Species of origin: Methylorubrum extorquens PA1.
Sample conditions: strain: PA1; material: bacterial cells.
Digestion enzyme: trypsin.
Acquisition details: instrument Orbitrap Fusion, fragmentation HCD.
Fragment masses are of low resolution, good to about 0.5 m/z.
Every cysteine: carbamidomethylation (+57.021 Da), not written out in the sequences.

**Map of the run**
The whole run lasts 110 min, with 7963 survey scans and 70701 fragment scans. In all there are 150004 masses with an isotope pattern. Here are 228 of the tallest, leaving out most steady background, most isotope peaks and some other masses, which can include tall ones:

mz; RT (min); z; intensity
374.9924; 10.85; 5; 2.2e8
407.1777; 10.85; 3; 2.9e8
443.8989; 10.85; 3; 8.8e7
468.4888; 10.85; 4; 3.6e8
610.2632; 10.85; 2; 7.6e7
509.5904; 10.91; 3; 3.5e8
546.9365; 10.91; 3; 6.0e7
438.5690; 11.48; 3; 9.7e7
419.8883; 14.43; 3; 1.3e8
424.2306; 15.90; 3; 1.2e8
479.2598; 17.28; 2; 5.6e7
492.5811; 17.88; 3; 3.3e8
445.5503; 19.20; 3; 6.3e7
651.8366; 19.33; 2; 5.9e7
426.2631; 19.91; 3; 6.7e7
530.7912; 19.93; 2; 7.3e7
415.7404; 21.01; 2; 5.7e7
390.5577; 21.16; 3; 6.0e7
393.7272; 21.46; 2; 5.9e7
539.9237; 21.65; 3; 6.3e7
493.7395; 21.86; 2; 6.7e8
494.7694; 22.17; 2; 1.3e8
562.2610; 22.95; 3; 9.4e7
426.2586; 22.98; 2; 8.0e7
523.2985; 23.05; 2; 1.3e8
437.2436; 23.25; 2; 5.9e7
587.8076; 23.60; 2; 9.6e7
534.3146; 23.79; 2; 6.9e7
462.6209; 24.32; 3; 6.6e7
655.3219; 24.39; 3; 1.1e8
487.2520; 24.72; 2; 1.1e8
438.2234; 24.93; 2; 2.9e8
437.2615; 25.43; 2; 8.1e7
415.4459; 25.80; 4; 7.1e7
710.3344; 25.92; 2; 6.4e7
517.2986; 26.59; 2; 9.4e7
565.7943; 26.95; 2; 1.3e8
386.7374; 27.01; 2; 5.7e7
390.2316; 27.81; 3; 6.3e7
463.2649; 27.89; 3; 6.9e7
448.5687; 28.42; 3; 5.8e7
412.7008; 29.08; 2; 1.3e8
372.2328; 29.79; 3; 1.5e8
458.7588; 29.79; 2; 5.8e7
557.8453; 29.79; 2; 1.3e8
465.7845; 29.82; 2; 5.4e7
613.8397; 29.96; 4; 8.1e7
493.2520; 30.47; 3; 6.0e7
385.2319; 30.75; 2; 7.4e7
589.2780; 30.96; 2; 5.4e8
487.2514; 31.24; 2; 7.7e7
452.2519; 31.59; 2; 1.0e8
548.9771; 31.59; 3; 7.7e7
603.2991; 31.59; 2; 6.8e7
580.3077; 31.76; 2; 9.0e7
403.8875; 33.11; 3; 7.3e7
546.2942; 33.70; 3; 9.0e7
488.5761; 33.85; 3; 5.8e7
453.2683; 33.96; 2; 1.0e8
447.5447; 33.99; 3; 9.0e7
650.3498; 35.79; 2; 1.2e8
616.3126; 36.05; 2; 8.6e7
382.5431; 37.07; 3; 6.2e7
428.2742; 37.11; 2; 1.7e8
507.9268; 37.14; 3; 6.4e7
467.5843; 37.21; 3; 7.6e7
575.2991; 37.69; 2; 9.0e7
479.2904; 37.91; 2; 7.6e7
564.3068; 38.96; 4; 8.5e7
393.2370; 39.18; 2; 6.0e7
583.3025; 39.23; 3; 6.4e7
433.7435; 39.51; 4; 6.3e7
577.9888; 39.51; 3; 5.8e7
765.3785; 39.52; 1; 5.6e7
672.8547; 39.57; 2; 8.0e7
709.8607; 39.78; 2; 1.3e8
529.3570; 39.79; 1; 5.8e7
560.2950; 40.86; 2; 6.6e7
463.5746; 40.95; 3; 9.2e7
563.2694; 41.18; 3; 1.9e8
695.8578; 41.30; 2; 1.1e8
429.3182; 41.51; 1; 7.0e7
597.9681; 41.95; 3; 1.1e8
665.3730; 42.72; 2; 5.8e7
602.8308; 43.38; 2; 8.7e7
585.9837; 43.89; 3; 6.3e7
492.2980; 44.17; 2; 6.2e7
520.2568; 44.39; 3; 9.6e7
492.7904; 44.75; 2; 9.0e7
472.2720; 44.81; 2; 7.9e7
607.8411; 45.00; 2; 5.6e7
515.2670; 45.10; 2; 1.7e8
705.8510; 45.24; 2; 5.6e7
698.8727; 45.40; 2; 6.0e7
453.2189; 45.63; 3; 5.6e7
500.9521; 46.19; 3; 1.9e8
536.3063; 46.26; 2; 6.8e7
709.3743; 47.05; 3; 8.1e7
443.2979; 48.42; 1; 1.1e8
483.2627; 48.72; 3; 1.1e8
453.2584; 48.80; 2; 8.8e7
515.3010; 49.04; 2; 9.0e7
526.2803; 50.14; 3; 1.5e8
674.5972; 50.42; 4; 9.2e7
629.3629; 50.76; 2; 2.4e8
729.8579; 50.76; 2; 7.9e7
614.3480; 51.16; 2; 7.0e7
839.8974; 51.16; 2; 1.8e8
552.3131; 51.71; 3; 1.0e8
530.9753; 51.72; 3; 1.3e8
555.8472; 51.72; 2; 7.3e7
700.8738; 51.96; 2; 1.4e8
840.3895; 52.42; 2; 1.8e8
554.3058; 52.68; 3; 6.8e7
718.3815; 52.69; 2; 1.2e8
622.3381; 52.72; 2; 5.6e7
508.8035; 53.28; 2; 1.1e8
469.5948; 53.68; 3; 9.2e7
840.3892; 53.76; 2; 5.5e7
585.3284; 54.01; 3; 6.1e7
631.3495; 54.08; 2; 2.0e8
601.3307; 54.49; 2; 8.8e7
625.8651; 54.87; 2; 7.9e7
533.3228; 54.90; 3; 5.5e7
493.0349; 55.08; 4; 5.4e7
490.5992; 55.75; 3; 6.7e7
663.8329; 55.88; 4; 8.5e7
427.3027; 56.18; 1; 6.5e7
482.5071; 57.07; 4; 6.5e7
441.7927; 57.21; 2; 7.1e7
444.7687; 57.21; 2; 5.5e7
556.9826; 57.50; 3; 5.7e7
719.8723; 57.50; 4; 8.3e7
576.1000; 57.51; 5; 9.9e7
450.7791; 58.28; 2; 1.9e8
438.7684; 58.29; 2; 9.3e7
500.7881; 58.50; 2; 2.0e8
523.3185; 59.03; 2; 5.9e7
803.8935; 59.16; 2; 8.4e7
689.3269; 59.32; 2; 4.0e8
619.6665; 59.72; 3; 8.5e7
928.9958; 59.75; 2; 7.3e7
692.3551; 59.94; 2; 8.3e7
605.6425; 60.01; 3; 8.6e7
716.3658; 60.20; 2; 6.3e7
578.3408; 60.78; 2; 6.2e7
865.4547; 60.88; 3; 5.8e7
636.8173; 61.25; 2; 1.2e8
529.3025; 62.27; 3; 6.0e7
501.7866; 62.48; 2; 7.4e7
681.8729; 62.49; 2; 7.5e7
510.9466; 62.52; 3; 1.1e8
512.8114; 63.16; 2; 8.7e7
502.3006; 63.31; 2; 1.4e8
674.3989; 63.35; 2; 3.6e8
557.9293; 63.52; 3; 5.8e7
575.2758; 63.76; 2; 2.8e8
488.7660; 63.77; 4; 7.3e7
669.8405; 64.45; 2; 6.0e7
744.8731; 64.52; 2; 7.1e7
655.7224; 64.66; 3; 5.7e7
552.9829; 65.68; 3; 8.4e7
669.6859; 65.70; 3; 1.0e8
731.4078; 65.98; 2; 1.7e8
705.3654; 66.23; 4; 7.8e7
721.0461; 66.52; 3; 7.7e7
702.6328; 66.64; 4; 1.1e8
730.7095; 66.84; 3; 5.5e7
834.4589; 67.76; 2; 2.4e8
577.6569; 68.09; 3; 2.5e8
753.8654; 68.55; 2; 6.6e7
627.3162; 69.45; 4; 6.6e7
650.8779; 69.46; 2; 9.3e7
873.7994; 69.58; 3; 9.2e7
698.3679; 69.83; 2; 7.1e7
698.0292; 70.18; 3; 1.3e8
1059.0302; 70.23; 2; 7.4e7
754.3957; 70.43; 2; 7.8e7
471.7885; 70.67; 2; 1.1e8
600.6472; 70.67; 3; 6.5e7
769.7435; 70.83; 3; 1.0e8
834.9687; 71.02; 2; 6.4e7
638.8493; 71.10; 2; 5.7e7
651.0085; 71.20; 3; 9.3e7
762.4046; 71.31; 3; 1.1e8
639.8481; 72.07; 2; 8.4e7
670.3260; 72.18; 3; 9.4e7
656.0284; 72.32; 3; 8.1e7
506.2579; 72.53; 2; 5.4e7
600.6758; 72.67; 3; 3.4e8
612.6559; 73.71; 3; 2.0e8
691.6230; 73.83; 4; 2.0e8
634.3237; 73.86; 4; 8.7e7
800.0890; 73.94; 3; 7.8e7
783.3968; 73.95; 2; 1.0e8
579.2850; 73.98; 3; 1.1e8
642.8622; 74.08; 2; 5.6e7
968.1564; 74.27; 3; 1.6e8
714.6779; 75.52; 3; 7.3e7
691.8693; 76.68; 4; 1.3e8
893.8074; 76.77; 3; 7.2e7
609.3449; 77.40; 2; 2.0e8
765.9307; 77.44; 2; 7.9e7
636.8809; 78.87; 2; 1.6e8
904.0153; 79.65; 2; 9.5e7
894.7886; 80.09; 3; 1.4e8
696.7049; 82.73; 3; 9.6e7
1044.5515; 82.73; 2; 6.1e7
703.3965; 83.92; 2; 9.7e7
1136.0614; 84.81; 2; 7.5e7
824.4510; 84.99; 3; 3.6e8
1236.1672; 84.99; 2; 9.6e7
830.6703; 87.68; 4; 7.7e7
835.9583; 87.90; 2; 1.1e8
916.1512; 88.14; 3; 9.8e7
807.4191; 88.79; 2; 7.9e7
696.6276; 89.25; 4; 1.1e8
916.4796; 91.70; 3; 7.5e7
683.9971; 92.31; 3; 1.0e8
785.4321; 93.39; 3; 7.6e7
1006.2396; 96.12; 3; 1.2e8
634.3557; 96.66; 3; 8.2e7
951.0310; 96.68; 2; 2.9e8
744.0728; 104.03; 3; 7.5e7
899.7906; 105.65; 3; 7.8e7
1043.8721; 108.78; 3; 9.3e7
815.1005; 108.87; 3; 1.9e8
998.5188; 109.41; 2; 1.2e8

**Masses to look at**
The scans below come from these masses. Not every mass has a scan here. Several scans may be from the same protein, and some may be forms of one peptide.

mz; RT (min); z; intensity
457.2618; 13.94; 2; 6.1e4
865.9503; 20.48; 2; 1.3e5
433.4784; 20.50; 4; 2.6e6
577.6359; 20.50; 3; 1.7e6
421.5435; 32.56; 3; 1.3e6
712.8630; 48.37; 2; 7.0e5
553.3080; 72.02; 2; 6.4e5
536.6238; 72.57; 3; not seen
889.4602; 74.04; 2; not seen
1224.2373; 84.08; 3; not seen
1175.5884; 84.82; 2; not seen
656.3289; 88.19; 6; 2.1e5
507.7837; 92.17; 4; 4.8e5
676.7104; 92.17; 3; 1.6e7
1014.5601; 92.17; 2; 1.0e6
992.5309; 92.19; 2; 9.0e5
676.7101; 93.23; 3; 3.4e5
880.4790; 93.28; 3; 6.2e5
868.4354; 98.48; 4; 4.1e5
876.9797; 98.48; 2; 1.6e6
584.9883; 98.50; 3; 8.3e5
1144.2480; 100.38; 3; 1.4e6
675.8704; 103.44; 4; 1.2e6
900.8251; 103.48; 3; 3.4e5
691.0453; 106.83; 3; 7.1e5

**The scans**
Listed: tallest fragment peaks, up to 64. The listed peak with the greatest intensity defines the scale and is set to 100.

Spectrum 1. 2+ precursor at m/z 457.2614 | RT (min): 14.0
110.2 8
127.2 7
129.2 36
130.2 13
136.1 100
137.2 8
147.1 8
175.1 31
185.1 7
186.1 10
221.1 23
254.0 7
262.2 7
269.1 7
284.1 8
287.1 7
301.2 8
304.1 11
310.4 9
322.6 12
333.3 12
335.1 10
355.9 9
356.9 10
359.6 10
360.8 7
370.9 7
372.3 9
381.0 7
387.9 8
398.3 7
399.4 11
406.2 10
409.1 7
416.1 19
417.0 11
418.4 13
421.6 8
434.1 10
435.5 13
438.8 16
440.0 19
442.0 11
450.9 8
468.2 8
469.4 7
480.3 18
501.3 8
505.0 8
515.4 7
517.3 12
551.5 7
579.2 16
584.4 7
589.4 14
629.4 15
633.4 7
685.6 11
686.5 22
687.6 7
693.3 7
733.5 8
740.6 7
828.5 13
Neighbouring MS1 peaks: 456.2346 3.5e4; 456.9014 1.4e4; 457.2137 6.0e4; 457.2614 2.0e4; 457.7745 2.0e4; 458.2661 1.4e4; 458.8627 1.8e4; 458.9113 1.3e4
Peak assignments: none
Plausible peptides: no confident match

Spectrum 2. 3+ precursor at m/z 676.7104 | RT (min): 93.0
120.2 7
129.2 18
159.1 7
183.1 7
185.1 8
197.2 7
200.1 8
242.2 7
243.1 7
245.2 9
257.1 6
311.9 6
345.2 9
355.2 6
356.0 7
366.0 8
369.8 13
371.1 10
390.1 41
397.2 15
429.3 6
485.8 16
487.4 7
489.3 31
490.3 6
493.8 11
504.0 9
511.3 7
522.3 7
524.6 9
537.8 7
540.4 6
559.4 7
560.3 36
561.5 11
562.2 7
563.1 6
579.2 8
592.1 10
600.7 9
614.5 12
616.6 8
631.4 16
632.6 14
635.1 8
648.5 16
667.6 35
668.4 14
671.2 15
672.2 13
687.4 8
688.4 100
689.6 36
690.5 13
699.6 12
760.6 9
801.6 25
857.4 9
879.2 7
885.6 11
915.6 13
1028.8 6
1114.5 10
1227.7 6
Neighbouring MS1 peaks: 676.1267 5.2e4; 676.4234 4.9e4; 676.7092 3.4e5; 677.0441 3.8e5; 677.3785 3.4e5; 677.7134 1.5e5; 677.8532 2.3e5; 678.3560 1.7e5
Peak assignments: [(390.1, "y4"), (489.3, "y5"), (560.3, "y6"), (688.4, "y8"), (801.6, "y9"), (635.1, "y14^2"), (760.6, "b6"), (857.4, "b7"), (429.3, "b7^2"), (1227.7, "b11"), (245.2, "y2-NH3 or y5^2"), (614.5, "b11^2 or b5-NH3"), (631.4, "y7 or b5"), (699.6, "b13^2 or y15^2"), (490.3, "y5 isotope"), (561.5, "y6 isotope"), (689.6, "y8 isotope")]
Plausible peptides:
#1 FKELIEPLADALGAAVGASR [confident]
Protein: Electron transfer flavoprotein subunit alpha (Mchl_1823, B7KV15, Methylorubrum extorquens)

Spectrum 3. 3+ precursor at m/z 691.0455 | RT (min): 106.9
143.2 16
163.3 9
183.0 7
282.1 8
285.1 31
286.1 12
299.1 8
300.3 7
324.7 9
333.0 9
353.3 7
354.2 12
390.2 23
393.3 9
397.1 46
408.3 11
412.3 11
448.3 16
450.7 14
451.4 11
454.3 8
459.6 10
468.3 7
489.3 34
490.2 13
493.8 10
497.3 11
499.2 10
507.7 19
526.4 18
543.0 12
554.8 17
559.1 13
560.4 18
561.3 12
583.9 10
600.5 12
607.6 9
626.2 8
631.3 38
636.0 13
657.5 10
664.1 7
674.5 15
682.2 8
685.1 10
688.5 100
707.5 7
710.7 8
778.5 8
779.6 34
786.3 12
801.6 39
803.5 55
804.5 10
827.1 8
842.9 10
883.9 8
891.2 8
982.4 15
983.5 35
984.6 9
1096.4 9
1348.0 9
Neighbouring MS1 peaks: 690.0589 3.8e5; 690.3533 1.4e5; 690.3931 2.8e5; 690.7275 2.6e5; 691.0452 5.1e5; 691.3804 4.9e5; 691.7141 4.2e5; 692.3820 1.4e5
Against scan 2, this peptide measures about 43.01 Da heavier. Shared peaks include scan 2's y4, y5, y6, y8 and y9. Moved by the same mass: that scan's b6 to 803.5.
Peak assignments: [(390.2, "y4"), (489.3, "y5"), (560.4, "y6"), (631.3, "y7"), (688.5, "y8"), (801.6, "y9"), (448.3, "b3"), (674.5, "b5"), (803.5, "b6"), (507.7, "b8^2"), (543.0, "b9^2"), (600.5, "b10^2"), (636.0, "b11^2"), (657.5, "b5-NH3"), (685.1, "p-H2O^3"), (490.2, "y5 isotope"), (804.5, "b6 isotope")]
Plausible peptides:
#1 (carb)-FKELIEPLADALGAAVGASR [probable]
Protein: Electron transfer flavoprotein subunit alpha (Mchl_1823, B7KV15, Methylorubrum extorquens)

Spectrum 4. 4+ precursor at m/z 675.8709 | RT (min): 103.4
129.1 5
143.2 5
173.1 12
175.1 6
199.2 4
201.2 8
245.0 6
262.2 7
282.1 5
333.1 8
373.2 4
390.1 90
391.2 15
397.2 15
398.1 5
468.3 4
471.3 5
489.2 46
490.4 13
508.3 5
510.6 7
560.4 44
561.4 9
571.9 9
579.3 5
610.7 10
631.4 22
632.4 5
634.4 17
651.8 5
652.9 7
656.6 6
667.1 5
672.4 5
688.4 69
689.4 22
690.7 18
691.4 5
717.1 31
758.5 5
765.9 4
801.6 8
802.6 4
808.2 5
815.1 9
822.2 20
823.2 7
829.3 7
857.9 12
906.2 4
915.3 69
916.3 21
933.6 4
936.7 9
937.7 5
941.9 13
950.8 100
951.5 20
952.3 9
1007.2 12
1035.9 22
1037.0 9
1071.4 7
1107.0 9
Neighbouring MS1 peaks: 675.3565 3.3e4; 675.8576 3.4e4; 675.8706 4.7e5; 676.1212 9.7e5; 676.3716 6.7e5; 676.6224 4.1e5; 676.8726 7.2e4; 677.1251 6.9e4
Against scan 2, this peptide measures about 672.35 Da heavier. Shared peaks include that scan's y4, y5, y6, y8 and y9.
Peak assignments: [(175.1, "y1"), (262.2, "y2"), (333.1, "y3"), (390.1, "y4"), (489.2, "y5"), (560.4, "y6"), (631.4, "y7"), (688.4, "y8"), (801.6, "y9"), (815.1, "y24^3"), (201.2, "b2"), (717.1, "b13^2"), (822.2, "b15^2"), (857.9, "b16^2"), (915.3, "b17^2"), (610.7, "b17^3"), (950.8, "b18^2"), (1007.2, "b19^2"), (1035.9, "b20^2"), (1071.4, "b21^2"), (1107.0, "b22^2"), (471.3, "y5-H2O"), (173.1, "a2 or b4^2"), (391.2, "y4 isotope"), (490.4, "y5 isotope"), (561.4, "y6 isotope"), (632.4, "y7 isotope"), (689.4, "y8 isotope"), (802.6, "y9 isotope")]
Plausible peptides:
#1 SLGSAEKFKELIEPLADALGAAVGASR [confident]
Protein: Electron transfer flavoprotein subunit alpha (Mchl_1823, B7KV15, Methylorubrum extorquens)

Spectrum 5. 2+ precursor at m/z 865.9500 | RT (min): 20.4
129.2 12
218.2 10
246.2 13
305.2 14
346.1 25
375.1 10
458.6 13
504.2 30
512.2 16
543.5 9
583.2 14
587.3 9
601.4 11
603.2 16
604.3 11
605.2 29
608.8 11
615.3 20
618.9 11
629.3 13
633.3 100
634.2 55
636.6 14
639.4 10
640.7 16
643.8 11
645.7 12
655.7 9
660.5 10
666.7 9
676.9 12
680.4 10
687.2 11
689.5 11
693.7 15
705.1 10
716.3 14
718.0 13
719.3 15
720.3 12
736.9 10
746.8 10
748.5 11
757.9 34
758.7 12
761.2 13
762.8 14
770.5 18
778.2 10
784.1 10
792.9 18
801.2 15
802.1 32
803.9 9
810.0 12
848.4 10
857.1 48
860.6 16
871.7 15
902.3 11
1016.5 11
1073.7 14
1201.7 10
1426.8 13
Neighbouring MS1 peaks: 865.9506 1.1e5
Peak assignments: [(218.2, "y2"), (305.2, "y3"), (871.7, "y8"), (1073.7, "y10"), (1201.7, "y11"), (693.7, "y13^2"), (346.1, "b3"), (860.6, "b8"), (1016.5, "b9"), (1426.8, "b13"), (129.2, "y1-H2O"), (512.2, "b5-H2O"), (601.4, "y6-NH3 or y11^2"), (857.1, "p-H2O^2")]
Plausible peptides:
#1 SEEIAKSDRPELASAK [confident]
Protein: Electron transfer flavoprotein subunit alpha (Mchl_1823, B7KV15, Methylorubrum extorquens)

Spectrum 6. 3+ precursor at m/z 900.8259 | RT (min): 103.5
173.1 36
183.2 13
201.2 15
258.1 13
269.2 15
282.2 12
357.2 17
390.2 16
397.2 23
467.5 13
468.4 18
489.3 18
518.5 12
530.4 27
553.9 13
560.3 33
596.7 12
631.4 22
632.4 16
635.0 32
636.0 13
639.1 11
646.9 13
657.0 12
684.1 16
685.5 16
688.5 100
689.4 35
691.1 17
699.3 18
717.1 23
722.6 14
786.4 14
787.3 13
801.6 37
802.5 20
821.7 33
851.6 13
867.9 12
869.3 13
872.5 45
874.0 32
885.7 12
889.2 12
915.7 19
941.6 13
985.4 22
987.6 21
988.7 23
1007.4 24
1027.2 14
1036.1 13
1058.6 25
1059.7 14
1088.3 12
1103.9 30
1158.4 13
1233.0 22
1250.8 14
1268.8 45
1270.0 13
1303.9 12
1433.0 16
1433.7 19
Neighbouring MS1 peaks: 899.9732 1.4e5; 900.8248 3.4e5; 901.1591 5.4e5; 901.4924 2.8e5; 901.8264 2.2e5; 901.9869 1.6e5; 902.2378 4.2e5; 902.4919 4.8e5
Same neutral mass as scan 4, at another charge and at about the same time. The peaks in common include scan 4's b13^2, b19^2, y4, y5, y6, y7, y8 and y9.
Peak assignments: [(390.2, "y4"), (489.3, "y5"), (560.3, "y6"), (631.4, "y7"), (688.5, "y8"), (801.6, "y9"), (872.5, "y10"), (987.6, "y11"), (1058.6, "y12"), (1268.8, "y14"), (635.0, "y14^2"), (699.3, "y15^2"), (786.4, "y23^3"), (1250.8, "y25^2"), (201.2, "b2"), (258.1, "b3"), (1303.9, "b12"), (1433.0, "b13"), (717.1, "b13^2"), (821.7, "b15^2"), (1007.4, "b19^2"), (183.2, "b2-H2O"), (173.1, "a2"), (689.4, "y8 isotope"), (802.5, "y9 isotope"), (1059.7, "y12 isotope"), (1270.0, "y14 isotope")]
Plausible peptides:
#1 SLGSAEKFKELIEPLADALGAAVGASR [confident]
Protein: Electron transfer flavoprotein subunit alpha (Mchl_1823, B7KV15, Methylorubrum extorquens)

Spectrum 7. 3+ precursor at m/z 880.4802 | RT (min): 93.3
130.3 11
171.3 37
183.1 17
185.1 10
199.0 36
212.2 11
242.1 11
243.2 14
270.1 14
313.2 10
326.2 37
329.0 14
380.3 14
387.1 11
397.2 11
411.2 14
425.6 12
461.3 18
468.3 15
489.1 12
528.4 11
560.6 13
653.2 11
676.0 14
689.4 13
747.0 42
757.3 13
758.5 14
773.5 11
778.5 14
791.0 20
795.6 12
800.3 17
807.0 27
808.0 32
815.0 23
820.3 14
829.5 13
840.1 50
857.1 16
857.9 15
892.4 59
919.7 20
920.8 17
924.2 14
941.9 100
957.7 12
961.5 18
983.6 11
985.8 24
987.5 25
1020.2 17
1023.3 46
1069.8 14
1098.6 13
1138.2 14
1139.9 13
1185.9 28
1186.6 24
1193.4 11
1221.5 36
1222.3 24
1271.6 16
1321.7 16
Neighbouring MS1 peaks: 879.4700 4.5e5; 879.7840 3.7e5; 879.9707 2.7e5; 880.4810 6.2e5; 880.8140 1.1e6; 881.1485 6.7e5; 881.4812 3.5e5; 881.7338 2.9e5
Peak assignments: [(778.5, "y15^2"), (807.0, "y16^2"), (892.4, "y18^2"), (941.9, "y19^2"), (1023.3, "y20^2"), (1185.9, "y23^2"), (791.0, "y23^3"), (1221.5, "y24^2"), (199.0, "b2"), (270.1, "b3"), (758.5, "b7"), (171.3, "a2"), (242.1, "a3"), (829.5, "a8")]
Plausible peptides:
#1 VVAPDLYVAVGISGAIQHLAGMKDSK [probable]
Protein: Electron transfer flavoprotein subunit alpha (Mchl_1823, B7KV15, Methylorubrum extorquens)

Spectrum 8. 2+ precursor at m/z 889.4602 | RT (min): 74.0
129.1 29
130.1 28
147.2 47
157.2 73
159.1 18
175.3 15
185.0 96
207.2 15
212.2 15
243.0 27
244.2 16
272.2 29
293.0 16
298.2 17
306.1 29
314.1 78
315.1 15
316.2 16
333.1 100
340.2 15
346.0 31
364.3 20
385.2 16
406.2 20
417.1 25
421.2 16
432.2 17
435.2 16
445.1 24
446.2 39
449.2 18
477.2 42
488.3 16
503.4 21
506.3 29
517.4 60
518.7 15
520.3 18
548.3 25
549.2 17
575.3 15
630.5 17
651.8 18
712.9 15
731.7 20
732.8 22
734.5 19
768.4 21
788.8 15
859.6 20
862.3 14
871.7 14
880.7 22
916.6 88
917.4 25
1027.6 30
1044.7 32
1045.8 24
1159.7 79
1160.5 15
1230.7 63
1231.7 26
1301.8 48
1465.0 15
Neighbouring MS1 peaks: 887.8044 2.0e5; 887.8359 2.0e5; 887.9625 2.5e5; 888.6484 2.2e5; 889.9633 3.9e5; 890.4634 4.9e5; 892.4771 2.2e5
Peak assignments: [(147.2, "y1"), (333.1, "y2"), (446.2, "y3"), (517.4, "y4"), (630.5, "y5"), (731.7, "y6"), (859.6, "y7"), (916.6, "y8"), (1044.7, "y9"), (1159.7, "y10"), (1230.7, "y11"), (1301.8, "y12"), (1465.0, "y13"), (732.8, "y13^2"), (185.0, "b2"), (314.1, "b3"), (477.2, "b4"), (548.3, "b5"), (734.5, "b7"), (862.3, "b8"), (129.1, "y1-H2O"), (316.2, "y2-NH3"), (1027.6, "y9-NH3"), (157.2, "a2"), (449.2, "a4"), (520.3, "a5"), (880.7, "p-H2O^2"), (159.1, "imm(W)"), (917.4, "y8 isotope"), (1045.8, "y9 isotope"), (1160.5, "y10 isotope"), (1231.7, "y11 isotope")]
Plausible peptides:
#1 ALEYAADQGQTLALWK [confident]
Protein: Exopolysaccharide biosynthesis protein (BK022_16795, A0A1S1NYF2, Methylorubrum extorquens)

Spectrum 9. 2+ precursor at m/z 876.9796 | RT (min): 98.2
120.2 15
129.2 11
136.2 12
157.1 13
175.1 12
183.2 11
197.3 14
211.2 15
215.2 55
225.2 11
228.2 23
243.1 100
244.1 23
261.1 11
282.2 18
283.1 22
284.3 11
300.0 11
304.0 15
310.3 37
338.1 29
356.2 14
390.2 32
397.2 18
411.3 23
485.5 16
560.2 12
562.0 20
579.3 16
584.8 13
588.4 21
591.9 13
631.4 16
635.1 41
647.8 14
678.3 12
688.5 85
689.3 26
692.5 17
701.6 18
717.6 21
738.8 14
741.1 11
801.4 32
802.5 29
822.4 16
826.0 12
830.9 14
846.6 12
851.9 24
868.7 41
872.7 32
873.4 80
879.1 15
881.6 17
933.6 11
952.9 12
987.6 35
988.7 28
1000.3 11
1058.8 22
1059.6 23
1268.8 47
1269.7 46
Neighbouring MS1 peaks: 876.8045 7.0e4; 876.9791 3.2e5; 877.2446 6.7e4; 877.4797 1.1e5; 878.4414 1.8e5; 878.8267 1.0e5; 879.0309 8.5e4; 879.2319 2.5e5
Against scan 2, this peptide measures about 275.16 Da lighter. Recurring here: scan 2's y4, y6, y8, y9 and y14^2. Moved by the same mass: that scan's b6 to 485.5 (b4 here).
Peak assignments: [(175.1, "y1"), (390.2, "y4"), (560.2, "y6"), (631.4, "y7"), (688.5, "y8"), (801.4, "y9"), (872.7, "y10"), (987.6, "y11"), (1058.8, "y12"), (1268.8, "y14"), (635.1, "y14^2"), (243.1, "b2"), (356.2, "b3"), (485.5, "b4"), (881.6, "b8"), (225.2, "b2-H2O"), (215.2, "a2"), (689.3, "y8 isotope"), (988.7, "y11 isotope"), (1269.7, "y14 isotope")]
Plausible peptides:
#1 ELIEPLADALGAAVGASR [confident]
Protein: Electron transfer flavoprotein subunit alpha (Mchl_1823, B7KV15, Methylorubrum extorquens)

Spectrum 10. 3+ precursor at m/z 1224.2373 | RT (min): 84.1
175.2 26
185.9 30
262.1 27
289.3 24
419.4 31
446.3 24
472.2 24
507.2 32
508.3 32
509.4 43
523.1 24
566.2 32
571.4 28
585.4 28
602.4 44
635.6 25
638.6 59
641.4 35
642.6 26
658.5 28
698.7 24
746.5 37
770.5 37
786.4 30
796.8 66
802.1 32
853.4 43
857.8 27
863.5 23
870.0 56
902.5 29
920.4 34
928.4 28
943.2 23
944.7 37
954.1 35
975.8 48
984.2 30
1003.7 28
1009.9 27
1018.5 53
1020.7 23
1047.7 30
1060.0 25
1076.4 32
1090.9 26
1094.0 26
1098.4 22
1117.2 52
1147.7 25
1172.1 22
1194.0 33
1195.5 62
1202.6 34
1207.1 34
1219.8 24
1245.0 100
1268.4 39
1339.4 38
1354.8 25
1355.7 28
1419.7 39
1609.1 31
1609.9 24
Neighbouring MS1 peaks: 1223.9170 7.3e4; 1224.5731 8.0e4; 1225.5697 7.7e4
Peak assignments: none
Plausible peptides: no confident match

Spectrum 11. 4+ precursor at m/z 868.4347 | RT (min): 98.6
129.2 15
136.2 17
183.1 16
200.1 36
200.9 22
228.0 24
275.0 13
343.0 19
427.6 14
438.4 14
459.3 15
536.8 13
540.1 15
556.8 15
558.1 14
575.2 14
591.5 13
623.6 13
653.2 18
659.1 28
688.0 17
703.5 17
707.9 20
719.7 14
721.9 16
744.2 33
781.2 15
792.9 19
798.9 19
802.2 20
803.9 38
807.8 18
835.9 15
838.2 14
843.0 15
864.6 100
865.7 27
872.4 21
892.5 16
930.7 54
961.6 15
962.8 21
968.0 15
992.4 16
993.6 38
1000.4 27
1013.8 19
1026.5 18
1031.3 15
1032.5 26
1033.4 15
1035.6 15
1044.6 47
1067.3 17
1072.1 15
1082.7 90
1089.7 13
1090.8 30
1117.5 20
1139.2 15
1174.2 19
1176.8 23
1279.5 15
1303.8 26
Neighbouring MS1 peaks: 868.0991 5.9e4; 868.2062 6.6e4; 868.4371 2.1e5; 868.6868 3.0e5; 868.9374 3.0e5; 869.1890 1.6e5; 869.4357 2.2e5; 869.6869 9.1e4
Peak assignments: none
Plausible peptides: no confident match

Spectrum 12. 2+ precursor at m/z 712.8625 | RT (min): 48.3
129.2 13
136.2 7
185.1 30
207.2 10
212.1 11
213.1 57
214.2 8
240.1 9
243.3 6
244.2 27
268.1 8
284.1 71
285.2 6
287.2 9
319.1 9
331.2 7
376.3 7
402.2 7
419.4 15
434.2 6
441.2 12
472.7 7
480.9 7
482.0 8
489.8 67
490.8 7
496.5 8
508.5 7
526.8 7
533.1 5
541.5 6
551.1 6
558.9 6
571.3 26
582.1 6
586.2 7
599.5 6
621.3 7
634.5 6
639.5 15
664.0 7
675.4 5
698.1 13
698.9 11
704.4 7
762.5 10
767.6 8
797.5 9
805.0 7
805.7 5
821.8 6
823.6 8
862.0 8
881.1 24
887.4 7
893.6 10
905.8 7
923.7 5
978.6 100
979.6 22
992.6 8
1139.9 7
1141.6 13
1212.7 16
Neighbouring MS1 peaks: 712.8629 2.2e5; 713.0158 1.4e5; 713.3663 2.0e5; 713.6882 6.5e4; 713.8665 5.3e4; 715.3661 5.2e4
Peak assignments: [(639.5, "y5"), (767.6, "y6"), (441.2, "y7^2"), (978.6, "y8"), (489.8, "y8^2"), (1141.6, "y9"), (571.3, "y9^2"), (1212.7, "y10"), (213.1, "b2"), (284.1, "b3"), (887.4, "b8"), (244.2, "y2-H2O"), (621.3, "y5-H2O"), (185.1, "a2"), (419.4, "a4"), (136.2, "imm(Y)"), (979.6, "y8 isotope")]
Plausible peptides:
#1 VLAYPNQTFESR [confident]
Protein: Efflux RND transporter periplasmic adaptor subunit (KEC54_07025, A0AAX3WK98, Methylorubrum extorquens)

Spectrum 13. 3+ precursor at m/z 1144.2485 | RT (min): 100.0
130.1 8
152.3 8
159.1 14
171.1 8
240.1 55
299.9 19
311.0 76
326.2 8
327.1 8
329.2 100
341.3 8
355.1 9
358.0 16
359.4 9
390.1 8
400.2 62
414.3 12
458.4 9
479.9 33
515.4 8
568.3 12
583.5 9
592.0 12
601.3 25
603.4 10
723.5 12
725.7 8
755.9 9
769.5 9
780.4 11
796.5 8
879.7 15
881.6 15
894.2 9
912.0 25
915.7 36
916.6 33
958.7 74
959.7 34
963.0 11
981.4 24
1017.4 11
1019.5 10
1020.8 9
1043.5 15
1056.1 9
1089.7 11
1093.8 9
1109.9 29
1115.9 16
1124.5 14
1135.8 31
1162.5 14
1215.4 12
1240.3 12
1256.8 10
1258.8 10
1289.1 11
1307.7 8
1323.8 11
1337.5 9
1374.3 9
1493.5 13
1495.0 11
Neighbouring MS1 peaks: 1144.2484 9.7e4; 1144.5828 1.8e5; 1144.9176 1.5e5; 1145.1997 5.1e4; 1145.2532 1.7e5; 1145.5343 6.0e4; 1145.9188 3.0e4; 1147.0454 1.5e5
Peak assignments: none
Plausible peptides: unassigned

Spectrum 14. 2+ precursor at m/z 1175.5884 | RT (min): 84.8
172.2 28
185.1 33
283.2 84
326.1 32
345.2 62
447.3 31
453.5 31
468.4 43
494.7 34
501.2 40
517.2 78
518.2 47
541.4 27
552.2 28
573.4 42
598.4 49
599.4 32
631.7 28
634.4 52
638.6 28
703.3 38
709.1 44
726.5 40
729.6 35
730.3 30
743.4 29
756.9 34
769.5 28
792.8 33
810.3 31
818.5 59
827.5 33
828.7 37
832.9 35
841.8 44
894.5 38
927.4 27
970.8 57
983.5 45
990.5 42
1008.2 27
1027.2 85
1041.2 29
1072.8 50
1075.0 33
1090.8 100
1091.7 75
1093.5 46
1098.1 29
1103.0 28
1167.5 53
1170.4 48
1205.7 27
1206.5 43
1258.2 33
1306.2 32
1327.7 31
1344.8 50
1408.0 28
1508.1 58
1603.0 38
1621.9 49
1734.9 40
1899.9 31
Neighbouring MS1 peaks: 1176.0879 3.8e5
Peak assignments: [(345.2, "y3"), (517.2, "y5"), (743.4, "y7"), (1205.7, "y11"), (1508.1, "y15"), (1621.9, "y16"), (1734.9, "y17"), (453.5, "b5"), (729.6, "b7"), (598.4, "b6-H2O"), (927.4, "b9-NH3"), (983.5, "b10-H2O"), (1090.8, "y10 or y21^2")]
Plausible peptides:
#1 IGPGQYINTGGSDPSYLIGDLGR [probable]
Protein: Efflux RND transporter periplasmic adaptor subunit (KEC54_07025, A0AAX3WK98, Methylorubrum extorquens)

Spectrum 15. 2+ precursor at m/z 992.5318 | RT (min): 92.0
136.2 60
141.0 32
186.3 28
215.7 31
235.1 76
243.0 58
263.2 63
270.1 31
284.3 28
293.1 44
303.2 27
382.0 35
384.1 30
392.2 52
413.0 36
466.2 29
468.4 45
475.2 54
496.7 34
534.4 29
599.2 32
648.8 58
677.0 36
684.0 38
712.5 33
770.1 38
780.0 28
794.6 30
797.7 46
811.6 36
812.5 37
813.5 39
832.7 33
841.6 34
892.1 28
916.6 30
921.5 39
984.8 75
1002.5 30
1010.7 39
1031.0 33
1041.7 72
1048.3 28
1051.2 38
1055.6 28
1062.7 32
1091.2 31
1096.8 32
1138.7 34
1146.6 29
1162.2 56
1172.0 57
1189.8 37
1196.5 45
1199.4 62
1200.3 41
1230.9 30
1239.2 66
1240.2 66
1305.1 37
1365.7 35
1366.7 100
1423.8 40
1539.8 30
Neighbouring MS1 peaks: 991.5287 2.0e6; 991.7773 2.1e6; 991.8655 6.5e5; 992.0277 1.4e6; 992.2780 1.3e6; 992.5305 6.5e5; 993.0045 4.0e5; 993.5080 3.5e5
Peak assignments: none
Plausible peptides: no confident match

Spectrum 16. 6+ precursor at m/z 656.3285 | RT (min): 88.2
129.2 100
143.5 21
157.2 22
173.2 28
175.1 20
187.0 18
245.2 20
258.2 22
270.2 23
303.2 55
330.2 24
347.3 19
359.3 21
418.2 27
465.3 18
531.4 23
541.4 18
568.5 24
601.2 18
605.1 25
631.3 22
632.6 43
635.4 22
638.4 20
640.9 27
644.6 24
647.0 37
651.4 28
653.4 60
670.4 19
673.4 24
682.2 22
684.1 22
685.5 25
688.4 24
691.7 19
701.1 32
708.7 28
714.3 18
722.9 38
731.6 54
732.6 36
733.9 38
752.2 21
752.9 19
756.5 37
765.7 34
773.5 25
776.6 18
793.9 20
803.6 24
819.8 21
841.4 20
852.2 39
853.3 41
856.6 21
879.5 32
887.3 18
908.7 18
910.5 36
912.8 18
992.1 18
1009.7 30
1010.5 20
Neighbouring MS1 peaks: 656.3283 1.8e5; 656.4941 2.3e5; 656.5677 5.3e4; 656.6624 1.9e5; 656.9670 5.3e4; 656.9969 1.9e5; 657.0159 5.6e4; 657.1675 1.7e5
Peak assignments: [(175.1, "y1"), (303.2, "y2"), (418.2, "y3"), (531.4, "y4"), (910.5, "y7"), (1009.7, "y8"), (270.2, "b3"), (631.3, "b6-H2O"), (129.2, "a2"), (157.2, "b2 or y1-H2O"), (670.4, "y11^2 or y17^3"), (653.4, "p-H2O^6")]
Plausible peptides:
#1 GVIIEHQMVEGANHFFDGRVDELTQTVDTYLDKR [probable]
Protein: Alpha/beta hydrolase (BK022_24635, A0A1S1NVF0, Methylorubrum extorquens)

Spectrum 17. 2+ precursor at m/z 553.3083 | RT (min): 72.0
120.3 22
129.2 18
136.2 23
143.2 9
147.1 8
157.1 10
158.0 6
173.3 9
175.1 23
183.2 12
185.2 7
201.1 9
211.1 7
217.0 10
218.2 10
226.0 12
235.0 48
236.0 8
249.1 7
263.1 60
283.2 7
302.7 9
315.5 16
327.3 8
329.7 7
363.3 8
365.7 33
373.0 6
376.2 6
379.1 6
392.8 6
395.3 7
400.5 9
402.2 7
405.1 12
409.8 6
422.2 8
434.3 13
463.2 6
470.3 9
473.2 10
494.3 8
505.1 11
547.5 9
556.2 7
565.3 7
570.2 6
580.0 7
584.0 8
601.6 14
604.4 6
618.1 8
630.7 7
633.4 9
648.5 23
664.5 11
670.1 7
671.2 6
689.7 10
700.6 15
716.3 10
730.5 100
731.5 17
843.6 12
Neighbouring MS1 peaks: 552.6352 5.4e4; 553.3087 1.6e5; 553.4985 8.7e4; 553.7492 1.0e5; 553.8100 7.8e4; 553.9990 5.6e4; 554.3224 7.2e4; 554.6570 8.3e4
Peak assignments: [(175.1, "y1"), (405.1, "y3"), (633.4, "y5"), (730.5, "y6"), (365.7, "y6^2"), (422.2, "y7^2"), (263.1, "b2"), (376.2, "b3"), (473.2, "b4"), (157.1, "y1-H2O"), (235.0, "a2"), (136.2, "imm(Y)"), (731.5, "y6 isotope")]
Plausible peptides:
#1 VYIPLDVMR [confident]
Protein: Squalene synthase HpnC (hpnC, A0AAX3WNG9, Methylorubrum extorquens)

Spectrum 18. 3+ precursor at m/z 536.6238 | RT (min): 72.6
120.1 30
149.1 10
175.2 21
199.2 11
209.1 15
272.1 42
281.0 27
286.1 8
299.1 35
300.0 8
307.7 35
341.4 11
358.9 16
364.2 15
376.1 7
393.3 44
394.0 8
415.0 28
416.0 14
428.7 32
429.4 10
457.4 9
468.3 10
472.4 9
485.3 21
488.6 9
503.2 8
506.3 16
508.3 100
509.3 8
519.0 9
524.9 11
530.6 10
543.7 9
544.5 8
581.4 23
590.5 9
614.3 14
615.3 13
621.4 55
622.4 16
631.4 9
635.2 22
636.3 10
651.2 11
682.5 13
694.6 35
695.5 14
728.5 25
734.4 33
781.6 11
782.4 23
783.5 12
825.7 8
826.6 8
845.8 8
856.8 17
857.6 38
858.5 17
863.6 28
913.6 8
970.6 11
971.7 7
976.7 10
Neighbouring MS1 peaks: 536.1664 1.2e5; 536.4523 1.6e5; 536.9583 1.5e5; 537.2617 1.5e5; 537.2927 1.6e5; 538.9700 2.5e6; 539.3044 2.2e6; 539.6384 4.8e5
Peak assignments: [(175.2, "y1"), (393.3, "y3"), (508.3, "y4"), (621.4, "y5"), (734.4, "y6"), (863.6, "y7"), (976.7, "y8"), (376.1, "y3-NH3"), (209.1, "b2-NH3"), (614.3, "b6-H2O"), (364.2, "b7-H2O^2"), (485.3, "b9-H2O^2"), (530.6, "p-H2O^3"), (120.1, "imm(F)"), (509.3, "y4 isotope"), (622.4, "y5 isotope")]
Plausible peptides:
#1 QPPTHALELLDAFR [confident]
Protein: Squalene synthase HpnC (hpnC, A0AAX3WNG9, Methylorubrum extorquens)

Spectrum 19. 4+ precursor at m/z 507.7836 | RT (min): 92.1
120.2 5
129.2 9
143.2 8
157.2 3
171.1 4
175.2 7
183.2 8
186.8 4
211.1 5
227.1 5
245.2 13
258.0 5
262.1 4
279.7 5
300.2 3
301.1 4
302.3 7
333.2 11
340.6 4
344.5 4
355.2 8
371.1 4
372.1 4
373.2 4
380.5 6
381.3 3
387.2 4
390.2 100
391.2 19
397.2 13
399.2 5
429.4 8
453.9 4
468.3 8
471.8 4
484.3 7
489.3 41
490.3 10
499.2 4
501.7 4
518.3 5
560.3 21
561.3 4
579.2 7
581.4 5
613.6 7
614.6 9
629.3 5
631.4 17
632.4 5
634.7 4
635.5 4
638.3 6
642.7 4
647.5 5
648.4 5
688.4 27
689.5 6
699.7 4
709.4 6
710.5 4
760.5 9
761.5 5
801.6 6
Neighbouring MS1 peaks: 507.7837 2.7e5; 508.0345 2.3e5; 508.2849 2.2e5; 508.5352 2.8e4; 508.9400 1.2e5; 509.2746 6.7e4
The same neutral mass as scan 2, at another charge. Shared peaks include scan 2's b6, y4, y5, y6, y8 and y9.
Peak assignments: [(175.2, "y1"), (262.1, "y2"), (333.2, "y3"), (390.2, "y4"), (489.3, "y5"), (560.3, "y6"), (688.4, "y8"), (801.6, "y9"), (518.3, "b4"), (760.5, "b6"), (614.6, "b11^2"), (157.2, "y1-H2O"), (387.2, "b3-H2O"), (245.2, "y2-NH3 or y5^2"), (631.4, "y7 or b5"), (391.2, "y4 isotope"), (490.3, "y5 isotope"), (561.3, "y6 isotope"), (689.5, "y8 isotope"), (761.5, "b6 isotope")]
Plausible peptides:
#1 FKELIEPLADALGAAVGASR [confident]
Protein: Electron transfer flavoprotein subunit alpha (Mchl_1823, B7KV15, Methylorubrum extorquens)

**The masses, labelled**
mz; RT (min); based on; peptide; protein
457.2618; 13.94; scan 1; unassigned; -
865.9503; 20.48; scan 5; SEEIAKSDRPELASAK; Electron transfer flavoprotein subunit alpha (B7KV15)
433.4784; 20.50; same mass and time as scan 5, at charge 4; SEEIAKSDRPELASAK; Electron transfer flavoprotein subunit alpha (B7KV15)
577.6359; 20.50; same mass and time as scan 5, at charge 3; SEEIAKSDRPELASAK; Electron transfer flavoprotein subunit alpha (B7KV15)
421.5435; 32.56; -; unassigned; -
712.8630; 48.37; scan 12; VLAYPNQTFESR; Efflux RND transporter periplasmic adaptor subunit (A0AAX3WK98)
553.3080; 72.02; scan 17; VYIPLDVMR; hpnC
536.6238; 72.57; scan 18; QPPTHALELLDAFR; hpnC
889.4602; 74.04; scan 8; ALEYAADQGQTLALWK; Exopolysaccharide biosynthesis protein (A0A1S1NYF2)
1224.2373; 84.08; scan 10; unassigned; -
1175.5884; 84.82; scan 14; IGPGQYINTGGSDPSYLIGDLGR; Efflux RND transporter periplasmic adaptor subunit (A0AAX3WK98)
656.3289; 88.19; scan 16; GVIIEHQMVEGANHFFDGRVDELTQTVDTYLDKR; Alpha/beta hydrolase (A0A1S1NVF0)
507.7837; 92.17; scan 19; FKELIEPLADALGAAVGASR; Electron transfer flavoprotein subunit alpha (B7KV15)
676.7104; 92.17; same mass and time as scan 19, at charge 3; FKELIEPLADALGAAVGASR; Electron transfer flavoprotein subunit alpha (B7KV15)
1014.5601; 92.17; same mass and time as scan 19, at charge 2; FKELIEPLADALGAAVGASR; Electron transfer flavoprotein subunit alpha (B7KV15)
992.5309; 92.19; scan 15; unassigned; -
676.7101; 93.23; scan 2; FKELIEPLADALGAAVGASR; Electron transfer flavoprotein subunit alpha (B7KV15)
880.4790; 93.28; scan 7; VVAPDLYVAVGISGAIQHLAGMKDSK; Electron transfer flavoprotein subunit alpha (B7KV15)
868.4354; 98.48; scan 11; unassigned; -
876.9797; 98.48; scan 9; ELIEPLADALGAAVGASR; Electron transfer flavoprotein subunit alpha (B7KV15)
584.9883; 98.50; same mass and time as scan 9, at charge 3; ELIEPLADALGAAVGASR; Electron transfer flavoprotein subunit alpha (B7KV15)
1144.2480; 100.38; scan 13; unassigned; -
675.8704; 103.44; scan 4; SLGSAEKFKELIEPLADALGAAVGASR; Electron transfer flavoprotein subunit alpha (B7KV15)
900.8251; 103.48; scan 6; SLGSAEKFKELIEPLADALGAAVGASR; Electron transfer flavoprotein subunit alpha (B7KV15)
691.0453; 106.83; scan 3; (carb)-FKELIEPLADALGAAVGASR; Electron transfer flavoprotein subunit alpha (B7KV15)

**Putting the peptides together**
- Scans 2, 3, 4, 5, 6, 7, 9 and 19: 5 peptides of Electron transfer flavoprotein subunit alpha (Mchl_1823, B7KV15, Methylorubrum extorquens). These scans cover residues 181-196, 204-230 and 250-275 of its 317 residues.
- Scans 12 and 14: 2 peptides of Efflux RND transporter periplasmic adaptor subunit (KEC54_07025, A0AAX3WK98, Methylorubrum extorquens). These scans cover residues 244-266 and 291-302 of its 417 residues.
- Scans 17 and 18: 2 peptides of Squalene synthase HpnC (hpnC, A0AAX3WNG9, Methylorubrum extorquens). These scans cover residues 94-107 and 177-185 of its 299 residues.